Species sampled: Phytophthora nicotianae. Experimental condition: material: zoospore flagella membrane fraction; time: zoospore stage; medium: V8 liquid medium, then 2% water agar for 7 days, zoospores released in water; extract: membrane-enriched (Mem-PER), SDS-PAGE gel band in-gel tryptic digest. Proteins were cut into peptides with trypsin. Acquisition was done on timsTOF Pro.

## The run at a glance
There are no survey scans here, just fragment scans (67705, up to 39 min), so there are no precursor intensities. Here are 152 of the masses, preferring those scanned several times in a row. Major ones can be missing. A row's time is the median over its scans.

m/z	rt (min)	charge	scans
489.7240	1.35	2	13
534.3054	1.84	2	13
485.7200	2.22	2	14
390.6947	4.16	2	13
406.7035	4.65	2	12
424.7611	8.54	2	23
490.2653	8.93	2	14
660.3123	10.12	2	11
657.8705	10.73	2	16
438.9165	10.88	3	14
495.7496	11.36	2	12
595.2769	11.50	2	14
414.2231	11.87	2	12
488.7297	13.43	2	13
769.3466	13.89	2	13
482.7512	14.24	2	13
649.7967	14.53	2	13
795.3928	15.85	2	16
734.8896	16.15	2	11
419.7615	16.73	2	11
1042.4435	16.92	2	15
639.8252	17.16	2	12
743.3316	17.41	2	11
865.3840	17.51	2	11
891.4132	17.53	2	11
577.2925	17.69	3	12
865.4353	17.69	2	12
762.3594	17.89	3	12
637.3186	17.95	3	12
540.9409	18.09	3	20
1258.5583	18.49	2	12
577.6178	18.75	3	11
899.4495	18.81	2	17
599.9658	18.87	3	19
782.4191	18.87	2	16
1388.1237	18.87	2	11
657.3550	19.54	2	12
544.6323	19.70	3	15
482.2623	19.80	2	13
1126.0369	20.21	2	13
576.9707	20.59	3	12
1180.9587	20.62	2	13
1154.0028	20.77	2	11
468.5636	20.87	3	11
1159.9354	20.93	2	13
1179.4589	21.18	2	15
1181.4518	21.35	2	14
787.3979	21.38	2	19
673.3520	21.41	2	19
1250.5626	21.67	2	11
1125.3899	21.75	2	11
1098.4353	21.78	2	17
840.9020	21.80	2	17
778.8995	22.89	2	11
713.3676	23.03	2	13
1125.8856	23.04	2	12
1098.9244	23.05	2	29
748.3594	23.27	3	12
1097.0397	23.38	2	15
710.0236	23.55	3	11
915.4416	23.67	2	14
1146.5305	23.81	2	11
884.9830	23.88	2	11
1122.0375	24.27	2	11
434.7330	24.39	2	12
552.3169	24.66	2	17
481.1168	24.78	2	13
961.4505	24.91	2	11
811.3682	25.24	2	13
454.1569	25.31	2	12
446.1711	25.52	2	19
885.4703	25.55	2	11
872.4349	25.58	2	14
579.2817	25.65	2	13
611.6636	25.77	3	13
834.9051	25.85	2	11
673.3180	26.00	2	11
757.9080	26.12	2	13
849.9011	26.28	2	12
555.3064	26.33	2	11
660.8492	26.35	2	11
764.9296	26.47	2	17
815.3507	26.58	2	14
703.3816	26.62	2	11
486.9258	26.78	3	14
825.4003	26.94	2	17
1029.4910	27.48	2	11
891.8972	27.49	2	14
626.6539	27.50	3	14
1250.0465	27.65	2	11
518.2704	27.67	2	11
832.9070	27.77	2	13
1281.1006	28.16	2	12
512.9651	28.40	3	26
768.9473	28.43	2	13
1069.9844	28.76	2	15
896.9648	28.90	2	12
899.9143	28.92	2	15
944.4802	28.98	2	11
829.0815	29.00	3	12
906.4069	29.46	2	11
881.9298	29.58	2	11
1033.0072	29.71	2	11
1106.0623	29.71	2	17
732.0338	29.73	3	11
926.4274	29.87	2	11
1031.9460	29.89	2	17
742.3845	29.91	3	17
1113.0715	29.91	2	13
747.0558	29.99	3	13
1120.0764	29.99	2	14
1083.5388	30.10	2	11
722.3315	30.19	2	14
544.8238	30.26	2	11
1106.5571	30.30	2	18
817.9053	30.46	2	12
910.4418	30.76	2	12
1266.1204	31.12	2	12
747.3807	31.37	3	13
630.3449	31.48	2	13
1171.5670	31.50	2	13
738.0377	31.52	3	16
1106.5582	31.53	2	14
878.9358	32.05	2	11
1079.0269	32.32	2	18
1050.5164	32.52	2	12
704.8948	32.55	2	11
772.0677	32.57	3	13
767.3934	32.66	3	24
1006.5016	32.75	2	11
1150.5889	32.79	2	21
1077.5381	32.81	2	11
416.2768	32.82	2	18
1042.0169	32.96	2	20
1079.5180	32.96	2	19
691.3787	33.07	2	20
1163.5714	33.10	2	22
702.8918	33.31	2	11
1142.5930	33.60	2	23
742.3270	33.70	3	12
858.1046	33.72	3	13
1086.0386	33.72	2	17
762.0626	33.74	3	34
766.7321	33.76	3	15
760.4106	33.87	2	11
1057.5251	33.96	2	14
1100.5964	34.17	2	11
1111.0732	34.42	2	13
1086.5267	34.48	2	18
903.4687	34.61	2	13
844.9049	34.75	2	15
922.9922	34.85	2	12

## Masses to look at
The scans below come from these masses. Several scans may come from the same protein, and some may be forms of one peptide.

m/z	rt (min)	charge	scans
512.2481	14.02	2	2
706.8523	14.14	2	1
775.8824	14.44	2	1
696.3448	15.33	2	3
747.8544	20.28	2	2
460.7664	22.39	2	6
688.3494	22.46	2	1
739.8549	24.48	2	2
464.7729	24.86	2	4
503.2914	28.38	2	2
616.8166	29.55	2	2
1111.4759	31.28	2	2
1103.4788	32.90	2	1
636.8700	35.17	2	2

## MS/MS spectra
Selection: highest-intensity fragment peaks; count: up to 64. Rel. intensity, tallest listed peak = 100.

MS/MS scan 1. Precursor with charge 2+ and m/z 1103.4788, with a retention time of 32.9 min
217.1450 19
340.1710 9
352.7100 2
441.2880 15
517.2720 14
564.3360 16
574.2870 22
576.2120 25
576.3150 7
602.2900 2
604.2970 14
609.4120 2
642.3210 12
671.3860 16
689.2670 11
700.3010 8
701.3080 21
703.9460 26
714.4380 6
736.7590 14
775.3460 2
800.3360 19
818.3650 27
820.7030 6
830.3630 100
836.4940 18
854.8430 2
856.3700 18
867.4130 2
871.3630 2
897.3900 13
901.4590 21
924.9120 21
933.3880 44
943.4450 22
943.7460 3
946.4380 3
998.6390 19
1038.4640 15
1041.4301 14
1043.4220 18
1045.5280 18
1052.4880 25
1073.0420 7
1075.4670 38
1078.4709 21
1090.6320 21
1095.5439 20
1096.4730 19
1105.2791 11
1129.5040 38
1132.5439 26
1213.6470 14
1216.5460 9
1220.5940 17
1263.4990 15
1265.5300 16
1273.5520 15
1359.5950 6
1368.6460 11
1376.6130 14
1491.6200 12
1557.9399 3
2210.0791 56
Matched peaks:
701.3080: y5
830.3630: y6
943.4450: y7
1129.5040: y9
1216.5460: y10
1273.5520: y11
602.2900: b5
818.3650: b7
933.3880: b8
1263.4990: b12
1376.6130: b13
800.3360: b7-18
Peptide: MLDELDTDGSGEIEYDEFK, probability 90%
Source protein: Calmodulin (AM588_10005789, W2MCN4)

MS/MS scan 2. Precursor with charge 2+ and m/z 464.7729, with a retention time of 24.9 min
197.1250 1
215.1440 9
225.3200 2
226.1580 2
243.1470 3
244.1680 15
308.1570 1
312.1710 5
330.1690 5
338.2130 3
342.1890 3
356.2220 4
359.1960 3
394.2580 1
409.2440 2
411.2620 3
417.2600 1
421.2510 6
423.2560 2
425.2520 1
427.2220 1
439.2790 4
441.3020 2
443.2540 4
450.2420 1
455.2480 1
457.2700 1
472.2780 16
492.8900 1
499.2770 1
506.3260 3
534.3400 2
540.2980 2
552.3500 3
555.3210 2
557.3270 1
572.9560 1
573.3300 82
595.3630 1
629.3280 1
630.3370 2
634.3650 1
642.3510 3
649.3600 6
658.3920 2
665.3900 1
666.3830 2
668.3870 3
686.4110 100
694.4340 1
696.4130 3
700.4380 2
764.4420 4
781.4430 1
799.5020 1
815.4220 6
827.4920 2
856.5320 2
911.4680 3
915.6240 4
Matched peaks:
244.1680: y2
359.1960: y3
472.2780: y4
573.3300: y5
686.4110: y6
799.5020: y7
356.2220: b3
457.2700: b4
226.1580: y2-18
555.3210: y5-18
338.2130: b3-18
552.3500: b5-18
215.1440: a2
330.1690: internal-TLD
427.2220: internal-TLDP
443.2540: internal-LTLD
Peptide: ELLTLDPK, probability 99%
Source protein: 40S ribosomal protein S9-1 (AM587_10004528, W2MR51)

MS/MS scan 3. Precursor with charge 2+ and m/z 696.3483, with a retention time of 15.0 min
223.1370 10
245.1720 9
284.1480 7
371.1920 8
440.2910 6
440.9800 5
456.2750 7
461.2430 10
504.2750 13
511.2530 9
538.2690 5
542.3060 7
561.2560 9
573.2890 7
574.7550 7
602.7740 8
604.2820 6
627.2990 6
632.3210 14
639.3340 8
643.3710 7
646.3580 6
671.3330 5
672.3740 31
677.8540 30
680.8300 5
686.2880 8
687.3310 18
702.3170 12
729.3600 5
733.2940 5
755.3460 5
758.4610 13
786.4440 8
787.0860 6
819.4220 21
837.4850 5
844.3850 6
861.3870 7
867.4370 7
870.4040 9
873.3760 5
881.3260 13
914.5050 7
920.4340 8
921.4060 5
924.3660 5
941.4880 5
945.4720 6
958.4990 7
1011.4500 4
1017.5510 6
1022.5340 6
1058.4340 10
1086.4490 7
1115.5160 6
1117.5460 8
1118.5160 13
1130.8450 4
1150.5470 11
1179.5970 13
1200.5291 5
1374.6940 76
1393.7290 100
Matched peaks:
504.2750: y4
672.3740: y6
920.4340: y8
511.2530: y9(2+)
1150.5470: y10
632.3210: y11(2+)
371.1920: b3
573.2890: b5
702.3170: b6-18
870.4040: b8-18
1200.5291: b11-17
687.3310: parent-18(2+)
Peptide: QLETTM[+15.9949]PASLER, probability 99%
Source protein: STE/STE20/MST protein kinase (L914_17434, W2MH80)

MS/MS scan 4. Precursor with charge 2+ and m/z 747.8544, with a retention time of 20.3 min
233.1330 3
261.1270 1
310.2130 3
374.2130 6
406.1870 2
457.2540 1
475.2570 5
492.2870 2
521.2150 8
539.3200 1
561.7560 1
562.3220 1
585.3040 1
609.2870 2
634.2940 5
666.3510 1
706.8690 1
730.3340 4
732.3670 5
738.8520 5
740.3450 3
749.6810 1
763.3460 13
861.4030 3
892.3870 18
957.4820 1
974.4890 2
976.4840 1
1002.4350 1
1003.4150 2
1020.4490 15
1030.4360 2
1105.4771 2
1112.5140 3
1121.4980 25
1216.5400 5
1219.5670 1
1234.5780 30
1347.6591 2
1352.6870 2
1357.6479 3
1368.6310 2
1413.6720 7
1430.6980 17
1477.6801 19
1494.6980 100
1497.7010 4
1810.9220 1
Matched peaks:
406.1870: y3
521.2150: y4
634.2940: y5
763.3460: y6
892.3870: y7
1020.4490: y8
1121.4980: y9
1234.5780: y10
1347.6591: y11
261.1270: b2
374.2130: b3
475.2570: b4
732.3670: b6
861.4030: b7
974.4890: b8
1002.4350: y8-18
1003.4150: y8-17
609.2870: y10-17(2+)
310.2130: b3-64
457.2540: b4-18
539.3200: b5-64
585.3040: b5-18
233.1330: a2
738.8520: parent-18(2+)
1494.6980: parent
Peptide: M[+15.9949]ILTQEEIDAC[+57.0215]R, probability 99%
Source protein: Calmodulin (AM588_10005789, W2MCN4)

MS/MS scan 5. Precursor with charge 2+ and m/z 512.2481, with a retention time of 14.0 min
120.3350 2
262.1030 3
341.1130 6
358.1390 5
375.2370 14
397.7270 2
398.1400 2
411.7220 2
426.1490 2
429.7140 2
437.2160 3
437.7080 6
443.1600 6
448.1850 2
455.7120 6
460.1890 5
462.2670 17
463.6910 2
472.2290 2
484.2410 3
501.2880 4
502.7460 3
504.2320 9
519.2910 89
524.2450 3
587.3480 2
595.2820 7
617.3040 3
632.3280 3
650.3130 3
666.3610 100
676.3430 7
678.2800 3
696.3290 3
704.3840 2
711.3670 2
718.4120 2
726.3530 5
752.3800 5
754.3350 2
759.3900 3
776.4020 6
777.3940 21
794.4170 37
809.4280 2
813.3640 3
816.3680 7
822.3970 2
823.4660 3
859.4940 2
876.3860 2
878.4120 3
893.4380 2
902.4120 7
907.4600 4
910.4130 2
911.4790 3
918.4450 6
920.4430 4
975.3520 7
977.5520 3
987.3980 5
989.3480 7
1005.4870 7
Matched peaks:
375.2370: y3
462.2670: y4
519.2910: y5
666.3610: y6
794.4170: y7
358.1390: b3
501.2880: y5-18
776.4020: y7-18
777.3940: y7-17
341.1130: b3-17
Peptide: DNQFGSISR, probability 99%
Source protein: STE/STE20/MST protein kinase (L914_17434, W2MH80)

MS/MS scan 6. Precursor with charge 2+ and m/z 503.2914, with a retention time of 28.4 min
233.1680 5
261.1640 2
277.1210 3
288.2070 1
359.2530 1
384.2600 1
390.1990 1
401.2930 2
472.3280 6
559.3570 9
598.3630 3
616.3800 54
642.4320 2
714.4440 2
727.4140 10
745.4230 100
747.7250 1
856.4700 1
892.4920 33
Matched peaks:
288.2070: y2
401.2930: y3
472.3280: y4
559.3570: y5
616.3800: y6
745.4230: y7
892.4920: y8
261.1640: b2
390.1990: b3
384.2600: y3-17
598.3630: y6-18
727.4140: y7-18
233.1680: a2
277.1210: internal-FE
Peptide: LFEGSALLR, probability 99%
Source protein: 40S ribosomal protein S9-1 (AM587_10004528, W2MR51)

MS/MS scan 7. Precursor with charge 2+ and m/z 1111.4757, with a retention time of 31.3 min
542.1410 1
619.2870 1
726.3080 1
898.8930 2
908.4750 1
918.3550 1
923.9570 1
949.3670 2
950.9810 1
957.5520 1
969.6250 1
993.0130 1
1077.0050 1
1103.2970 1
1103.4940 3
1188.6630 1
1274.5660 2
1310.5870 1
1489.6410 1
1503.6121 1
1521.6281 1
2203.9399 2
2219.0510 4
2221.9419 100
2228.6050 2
Matched peaks:
1489.6410: y13
949.3670: b8
1521.6281: b14
1503.6121: b14-18
2221.9419: parent
Peptide: M[+15.9949]LDELDTDGSGEIEYDEFK, probability 60%; alternatively anything else, probability 40%
Source protein: Calmodulin (AM588_10005789, W2MCN4), if the peptide is right

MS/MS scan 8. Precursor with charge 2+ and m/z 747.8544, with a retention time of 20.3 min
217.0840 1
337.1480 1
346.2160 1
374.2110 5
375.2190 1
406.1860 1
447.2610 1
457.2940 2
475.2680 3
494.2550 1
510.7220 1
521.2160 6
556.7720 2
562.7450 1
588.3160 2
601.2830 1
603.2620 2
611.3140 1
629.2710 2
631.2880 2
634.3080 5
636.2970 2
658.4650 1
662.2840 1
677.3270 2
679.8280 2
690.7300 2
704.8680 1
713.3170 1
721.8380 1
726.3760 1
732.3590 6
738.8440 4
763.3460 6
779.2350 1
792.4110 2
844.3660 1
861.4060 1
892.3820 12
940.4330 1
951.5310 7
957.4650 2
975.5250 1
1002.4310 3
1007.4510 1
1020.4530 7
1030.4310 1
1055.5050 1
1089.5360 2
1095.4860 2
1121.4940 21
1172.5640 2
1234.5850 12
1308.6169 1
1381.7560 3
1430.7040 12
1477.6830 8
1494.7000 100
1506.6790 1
Same precursor as scan 4 and at about the same time. Recurring here: scan 4's y3, y4, y5, y6, y7, y8, y9 and y10.
Matched peaks:
406.1860: y3
521.2160: y4
634.3080: y5
763.3460: y6
892.3820: y7
1020.4530: y8
510.7220: y8(2+)
1121.4940: y9
1234.5850: y10
374.2110: b3
732.3590: b6
861.4060: b7
1002.4310: y8-18
844.3660: b7-17
957.4650: b8-17
346.2160: a3
738.8440: parent-18(2+)
1494.7000: parent
Peptide: M[+15.9949]ILTQEEIDAC[+57.0215]R, probability 99%
Source protein: Calmodulin (AM588_10005789, W2MCN4)

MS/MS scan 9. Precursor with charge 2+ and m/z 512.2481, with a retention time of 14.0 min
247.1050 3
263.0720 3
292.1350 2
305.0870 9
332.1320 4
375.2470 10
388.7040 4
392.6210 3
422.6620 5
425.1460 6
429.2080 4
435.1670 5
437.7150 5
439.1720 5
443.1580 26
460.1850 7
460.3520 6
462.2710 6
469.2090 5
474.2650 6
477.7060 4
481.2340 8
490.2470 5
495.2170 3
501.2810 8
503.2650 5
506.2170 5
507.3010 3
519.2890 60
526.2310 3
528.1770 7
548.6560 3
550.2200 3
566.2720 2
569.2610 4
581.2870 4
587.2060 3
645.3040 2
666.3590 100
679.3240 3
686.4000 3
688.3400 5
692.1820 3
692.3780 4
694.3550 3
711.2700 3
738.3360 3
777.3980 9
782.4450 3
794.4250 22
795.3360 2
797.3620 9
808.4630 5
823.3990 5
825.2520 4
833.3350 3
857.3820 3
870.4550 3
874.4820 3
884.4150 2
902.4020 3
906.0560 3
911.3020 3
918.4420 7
The same precursor as scan 5 and at about the same time. Recurring here: scan 5's y4, y5, y6 and y7.
Matched peaks:
462.2710: y4
519.2890: y5
666.3590: y6
794.4250: y7
501.2810: y5-18
777.3980: y7-17
388.7040: y7-18(2+)
Peptide: DNQFGSISR, probability 98%
Source protein: STE/STE20/MST protein kinase (L914_17434, W2MH80)

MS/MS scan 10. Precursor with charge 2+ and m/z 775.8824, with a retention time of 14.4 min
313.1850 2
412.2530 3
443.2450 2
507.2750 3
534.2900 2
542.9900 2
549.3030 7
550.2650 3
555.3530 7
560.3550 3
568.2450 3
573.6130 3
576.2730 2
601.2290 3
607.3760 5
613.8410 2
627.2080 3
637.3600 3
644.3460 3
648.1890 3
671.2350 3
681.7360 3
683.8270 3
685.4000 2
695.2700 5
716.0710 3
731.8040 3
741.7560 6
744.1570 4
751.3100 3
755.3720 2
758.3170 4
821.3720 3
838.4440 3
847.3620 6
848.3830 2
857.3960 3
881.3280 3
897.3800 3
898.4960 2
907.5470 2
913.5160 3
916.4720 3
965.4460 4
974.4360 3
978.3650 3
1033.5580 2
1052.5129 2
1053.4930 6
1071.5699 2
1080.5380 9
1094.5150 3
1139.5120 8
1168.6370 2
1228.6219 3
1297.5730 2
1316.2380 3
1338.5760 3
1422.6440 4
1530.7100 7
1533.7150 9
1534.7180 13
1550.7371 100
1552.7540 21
Matched peaks:
507.2750: y5
965.4460: y10
1139.5120: y12
683.8270: y14(2+)
313.1850: b3
412.2530: b4
Peptide: IAQVSSGSNAEGFGAR, probability 65%; alternatively anything else, probability 35%
Source protein: CAP-Gly domain-containing protein (L915_09912, W2GQE5), if the peptide is right

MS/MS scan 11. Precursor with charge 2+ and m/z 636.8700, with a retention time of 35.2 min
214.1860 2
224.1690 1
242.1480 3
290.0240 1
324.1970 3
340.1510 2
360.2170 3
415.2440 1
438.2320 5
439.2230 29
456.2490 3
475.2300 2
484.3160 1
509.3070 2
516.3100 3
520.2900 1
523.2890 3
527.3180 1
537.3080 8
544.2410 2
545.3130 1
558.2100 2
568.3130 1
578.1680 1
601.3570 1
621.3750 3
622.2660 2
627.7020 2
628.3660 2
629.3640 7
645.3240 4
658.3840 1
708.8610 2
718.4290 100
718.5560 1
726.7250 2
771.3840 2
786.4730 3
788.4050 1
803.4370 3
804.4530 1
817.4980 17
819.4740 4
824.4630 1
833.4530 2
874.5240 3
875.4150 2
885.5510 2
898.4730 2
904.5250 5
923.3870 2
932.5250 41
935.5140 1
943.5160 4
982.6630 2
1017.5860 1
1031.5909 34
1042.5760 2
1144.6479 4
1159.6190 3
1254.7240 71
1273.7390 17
Matched peaks:
621.3750: y5
718.4290: y6
817.4980: y7
932.5250: y8
1031.5909: y9
242.1480: b2
456.2490: b4
324.1970: b3-17
439.2230: b4-17
537.3080: b5-18
Peptide: QLVDVPSFLVR, probability 99%
Source protein: 40S ribosomal protein S9-1 (AM587_10004528, W2MR51)

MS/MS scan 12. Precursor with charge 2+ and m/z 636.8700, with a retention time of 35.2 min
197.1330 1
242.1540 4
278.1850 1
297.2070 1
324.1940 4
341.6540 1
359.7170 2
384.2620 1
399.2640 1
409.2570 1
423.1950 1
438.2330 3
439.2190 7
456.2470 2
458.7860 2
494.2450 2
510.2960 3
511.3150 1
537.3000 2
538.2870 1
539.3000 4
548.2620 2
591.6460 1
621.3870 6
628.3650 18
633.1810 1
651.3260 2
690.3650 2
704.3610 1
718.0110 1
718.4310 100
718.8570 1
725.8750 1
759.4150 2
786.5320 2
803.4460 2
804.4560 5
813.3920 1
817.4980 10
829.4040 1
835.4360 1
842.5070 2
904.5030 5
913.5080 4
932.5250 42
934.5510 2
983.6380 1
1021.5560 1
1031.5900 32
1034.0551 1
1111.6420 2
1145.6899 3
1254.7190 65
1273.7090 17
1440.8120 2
The same precursor as scan 11 and at about the same time. Recurring here: scan 11's b2, b4, y5, y6, y7, y8 and y9.
Matched peaks:
621.3870: y5
718.4310: y6
359.7170: y6(2+)
817.4980: y7
409.2570: y7(2+)
932.5250: y8
1031.5900: y9
242.1540: b2
456.2470: b4
324.1940: b3-17
438.2330: b4-18
439.2190: b4-17
537.3000: b5-18
538.2870: b5-17
628.3650: parent-17(2+)
Peptide: QLVDVPSFLVR, probability 90%
Source protein: 40S ribosomal protein S9-1 (AM587_10004528, W2MR51)

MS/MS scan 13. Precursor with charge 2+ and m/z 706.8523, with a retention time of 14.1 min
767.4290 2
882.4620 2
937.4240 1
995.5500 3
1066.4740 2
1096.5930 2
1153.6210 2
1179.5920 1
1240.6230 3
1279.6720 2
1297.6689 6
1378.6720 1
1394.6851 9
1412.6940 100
Matched peaks:
767.4290: y6
882.4620: y7
995.5500: y8
1096.5930: y9
1153.6210: y10
1240.6230: y11
1297.6689: y12
937.4240: b9
1066.4740: b10
1279.6720: y12-18
1412.6940: parent
Peptide: DGSGTIDKYELSK, probability 99%
Source protein: Calmodulin (AM588_10005789, W2MCN4)

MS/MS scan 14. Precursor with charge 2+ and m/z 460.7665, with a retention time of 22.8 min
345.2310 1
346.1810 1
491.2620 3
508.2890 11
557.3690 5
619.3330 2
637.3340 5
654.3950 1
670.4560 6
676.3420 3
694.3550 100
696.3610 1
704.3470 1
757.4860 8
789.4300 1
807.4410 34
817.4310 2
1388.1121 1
Matched peaks:
508.2890: y4
637.3340: y5
694.3550: y6
807.4410: y7
491.2620: y4-17
676.3420: y6-18
789.4300: y7-18
Peptide: LLGEYGLR, probability 98%
Source protein: 40S ribosomal protein S9-1 (AM587_10004528, W2MR51)

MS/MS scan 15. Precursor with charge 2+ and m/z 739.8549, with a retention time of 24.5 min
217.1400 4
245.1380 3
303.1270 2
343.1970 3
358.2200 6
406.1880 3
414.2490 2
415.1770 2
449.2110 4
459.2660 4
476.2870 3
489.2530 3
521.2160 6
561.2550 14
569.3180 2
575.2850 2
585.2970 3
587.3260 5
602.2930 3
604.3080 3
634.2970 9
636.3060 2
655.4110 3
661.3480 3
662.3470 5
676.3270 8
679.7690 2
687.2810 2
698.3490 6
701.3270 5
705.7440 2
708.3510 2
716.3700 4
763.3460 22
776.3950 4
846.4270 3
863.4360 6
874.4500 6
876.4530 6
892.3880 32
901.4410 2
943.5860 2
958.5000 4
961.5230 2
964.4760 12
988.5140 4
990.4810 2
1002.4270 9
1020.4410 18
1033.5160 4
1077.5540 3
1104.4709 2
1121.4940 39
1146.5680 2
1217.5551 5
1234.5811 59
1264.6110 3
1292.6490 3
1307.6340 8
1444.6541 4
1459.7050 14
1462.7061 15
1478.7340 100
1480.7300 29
Compared with scan 4, the neutral mass is about 16.00 Da lighter. Shared peaks include that scan's y3, y4, y5, y6, y7, y8, y9 and y10. Moved by the same mass: that scan's b3 to 358.2200, b4 to 459.2660, b6 to 716.3700, b8 to 958.5000.
Matched peaks:
406.1880: y3
521.2160: y4
634.2970: y5
763.3460: y6
892.3880: y7
1020.4410: y8
1121.4940: y9
561.2550: y9(2+)
1234.5811: y10
358.2200: b3
459.2660: b4
587.3260: b5
716.3700: b6
958.5000: b8
1002.4270: y8-18
1104.4709: y9-17
1217.5551: y10-17
569.3180: b5-18
217.1400: a2
343.1970: internal-LTQ
Peptide: MILTQEEIDAC[+57.0215]R, probability 99%
Source protein: Calmodulin (AM588_10005789, W2MCN4)

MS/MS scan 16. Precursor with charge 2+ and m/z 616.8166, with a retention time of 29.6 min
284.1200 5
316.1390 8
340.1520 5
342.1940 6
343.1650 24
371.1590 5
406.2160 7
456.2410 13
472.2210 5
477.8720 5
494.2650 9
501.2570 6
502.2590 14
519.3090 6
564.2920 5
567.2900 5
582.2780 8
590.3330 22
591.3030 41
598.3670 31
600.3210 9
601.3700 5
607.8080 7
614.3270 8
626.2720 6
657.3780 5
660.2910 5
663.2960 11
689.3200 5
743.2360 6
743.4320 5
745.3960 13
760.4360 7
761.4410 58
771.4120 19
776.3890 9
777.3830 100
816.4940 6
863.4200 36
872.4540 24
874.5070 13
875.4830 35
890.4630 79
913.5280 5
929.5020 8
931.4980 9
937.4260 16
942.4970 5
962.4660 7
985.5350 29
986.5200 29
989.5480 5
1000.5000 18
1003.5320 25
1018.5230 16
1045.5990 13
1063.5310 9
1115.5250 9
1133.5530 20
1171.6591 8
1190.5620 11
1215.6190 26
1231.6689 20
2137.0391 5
Matched peaks:
591.3030: y5
777.3830: y6
890.4630: y7
1018.5230: y8
1133.5530: y9
343.1650: b3
456.2410: b4
872.4540: y7-18
1000.5000: y8-18
501.2570: y8-17(2+)
1115.5250: y9-18
607.8080: parent-18(2+)
Peptide: VDQLWSDLEK, probability 99%
Source protein: STE/STE20/MST protein kinase (L914_17434, W2MH80)

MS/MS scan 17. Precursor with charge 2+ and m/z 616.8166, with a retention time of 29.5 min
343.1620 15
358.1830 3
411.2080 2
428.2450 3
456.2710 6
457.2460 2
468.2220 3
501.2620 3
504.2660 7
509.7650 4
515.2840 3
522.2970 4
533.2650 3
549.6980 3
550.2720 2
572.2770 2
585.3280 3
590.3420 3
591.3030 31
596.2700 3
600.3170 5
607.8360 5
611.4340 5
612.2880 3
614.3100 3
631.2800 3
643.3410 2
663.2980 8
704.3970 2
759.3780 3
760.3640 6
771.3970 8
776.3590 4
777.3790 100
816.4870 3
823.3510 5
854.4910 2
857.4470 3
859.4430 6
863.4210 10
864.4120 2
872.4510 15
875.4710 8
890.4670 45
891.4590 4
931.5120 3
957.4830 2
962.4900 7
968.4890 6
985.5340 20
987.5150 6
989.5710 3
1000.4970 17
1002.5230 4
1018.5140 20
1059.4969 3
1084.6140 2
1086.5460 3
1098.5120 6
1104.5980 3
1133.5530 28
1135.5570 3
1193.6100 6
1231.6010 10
Same precursor as scan 16 and at about the same time. Recurring here: scan 16's b3, y5, y6, y7, y8 and y9.
Matched peaks:
504.2660: y4
591.3030: y5
777.3790: y6
890.4670: y7
1018.5140: y8
509.7650: y8(2+)
1133.5530: y9
343.1620: b3
957.4830: b8
759.3780: y6-18
760.3640: y6-17
872.4510: y7-18
1000.4970: y8-18
Peptide: VDQLWSDLEK, probability 99%
Source protein: STE/STE20/MST protein kinase (L914_17434, W2MH80)

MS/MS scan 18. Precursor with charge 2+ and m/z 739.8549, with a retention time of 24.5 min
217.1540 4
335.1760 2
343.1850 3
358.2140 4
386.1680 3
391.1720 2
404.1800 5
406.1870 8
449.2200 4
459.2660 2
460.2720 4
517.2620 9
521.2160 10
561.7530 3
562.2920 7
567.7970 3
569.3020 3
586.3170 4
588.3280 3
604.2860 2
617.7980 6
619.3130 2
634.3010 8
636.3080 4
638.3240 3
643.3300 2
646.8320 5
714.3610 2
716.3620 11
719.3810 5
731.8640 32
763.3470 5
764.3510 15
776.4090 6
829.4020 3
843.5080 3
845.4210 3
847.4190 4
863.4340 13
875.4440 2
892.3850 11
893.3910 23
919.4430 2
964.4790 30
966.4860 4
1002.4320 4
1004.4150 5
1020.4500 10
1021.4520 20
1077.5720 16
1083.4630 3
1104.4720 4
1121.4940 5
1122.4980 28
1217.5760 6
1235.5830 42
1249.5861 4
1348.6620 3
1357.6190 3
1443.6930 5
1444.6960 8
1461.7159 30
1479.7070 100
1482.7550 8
The same precursor as scan 15 and at about the same time. Shared peaks include scan 15's b6, y3, y4, y5, y6, y7, y8 and y9.
Matched peaks:
406.1870: y3
521.2160: y4
634.3010: y5
763.3470: y6
892.3850: y7
1020.4500: y8
1121.4940: y9
617.7980: y10(2+)
358.2140: b3
459.2660: b4
716.3620: b6
845.4210: b7
1002.4320: y8-18
1104.4720: y9-17
569.3020: b5-18
Peptide: MILTQEEIDAC[+57.0215]R, probability 99%
Source protein: Calmodulin (AM588_10005789, W2MCN4)

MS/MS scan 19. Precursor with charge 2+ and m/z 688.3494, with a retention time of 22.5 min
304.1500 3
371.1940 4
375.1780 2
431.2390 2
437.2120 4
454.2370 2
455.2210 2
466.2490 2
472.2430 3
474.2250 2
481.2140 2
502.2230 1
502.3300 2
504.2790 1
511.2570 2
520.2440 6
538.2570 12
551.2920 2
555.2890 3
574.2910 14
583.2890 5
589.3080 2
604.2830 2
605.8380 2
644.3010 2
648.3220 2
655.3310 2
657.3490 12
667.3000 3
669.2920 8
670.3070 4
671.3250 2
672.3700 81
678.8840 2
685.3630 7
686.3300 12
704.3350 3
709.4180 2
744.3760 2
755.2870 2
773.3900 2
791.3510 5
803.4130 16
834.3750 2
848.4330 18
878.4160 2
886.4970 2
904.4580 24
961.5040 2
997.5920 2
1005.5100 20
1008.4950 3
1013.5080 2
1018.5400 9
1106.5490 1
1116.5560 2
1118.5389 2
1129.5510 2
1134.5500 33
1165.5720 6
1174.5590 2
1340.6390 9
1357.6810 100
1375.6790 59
Relative to scan 3, this peptide measures about 16.00 Da lighter. Recurring here: that scan's b3, y4 and y6. Moved by the same mass: that scan's y10 to 1134.5500.
Matched peaks:
504.2790: y4
672.3700: y6
803.4130: y7
904.4580: y8
1005.5100: y9
1134.5500: y10
371.1940: b3
472.2430: b4
704.3350: b6
Peptide: QLETTMPASLER, probability 99%
Source protein: STE/STE20/MST protein kinase (L914_17434, W2MH80)

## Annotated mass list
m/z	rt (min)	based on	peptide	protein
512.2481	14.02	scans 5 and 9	DNQFGSISR	STE/STE20/MST protein kinase (W2MH80)
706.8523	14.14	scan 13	DGSGTIDKYELSK	Calmodulin (W2MCN4)
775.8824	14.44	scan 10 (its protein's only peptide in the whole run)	IAQVSSGSNAEGFGAR (uncertain)	CAP-Gly domain-containing protein (W2GQE5), if the peptide is right (rests on one peptide)
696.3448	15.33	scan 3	QLETTM[+15.9949]PASLER	STE/STE20/MST protein kinase (W2MH80)
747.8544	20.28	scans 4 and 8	M[+15.9949]ILTQEEIDAC[+57.0215]R	Calmodulin (W2MCN4)
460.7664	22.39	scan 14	LLGEYGLR	40S ribosomal protein S9-1 (W2MR51)
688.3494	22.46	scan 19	QLETTMPASLER	STE/STE20/MST protein kinase (W2MH80)
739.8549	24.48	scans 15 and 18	MILTQEEIDAC[+57.0215]R	Calmodulin (W2MCN4)
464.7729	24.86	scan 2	ELLTLDPK	40S ribosomal protein S9-1 (W2MR51)
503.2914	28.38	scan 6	LFEGSALLR	40S ribosomal protein S9-1 (W2MR51)
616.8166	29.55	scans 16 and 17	VDQLWSDLEK	STE/STE20/MST protein kinase (W2MH80)
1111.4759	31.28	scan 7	M[+15.9949]LDELDTDGSGEIEYDEFK (uncertain)	Calmodulin (W2MCN4), if the peptide is right
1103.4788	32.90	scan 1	MLDELDTDGSGEIEYDEFK	Calmodulin (W2MCN4)
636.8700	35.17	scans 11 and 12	QLVDVPSFLVR	40S ribosomal protein S9-1 (W2MR51)

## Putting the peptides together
- Scans 1, 4, 8, 13, 15 and 18: 3 peptides of Calmodulin (AM588_10005789, W2MCN4). These scans cover residues 1-12, 21-33 and 126-144 of its 148 residues. Scan 7 may belong here too.
- Scans 2, 6, 11, 12 and 14: 4 peptides of 40S ribosomal protein S9-1 (AM587_10004528, W2MR51). These scans cover residues 32-39, 60-67, 72-80 and 141-151 of its 192 residues.
- Scans 3, 5, 9, 16, 17 and 19: 3 peptides of STE/STE20/MST protein kinase (L914_17434, W2MH80). These scans cover residues 914-923, 978-989 and 1030-1038 of its 1140 residues.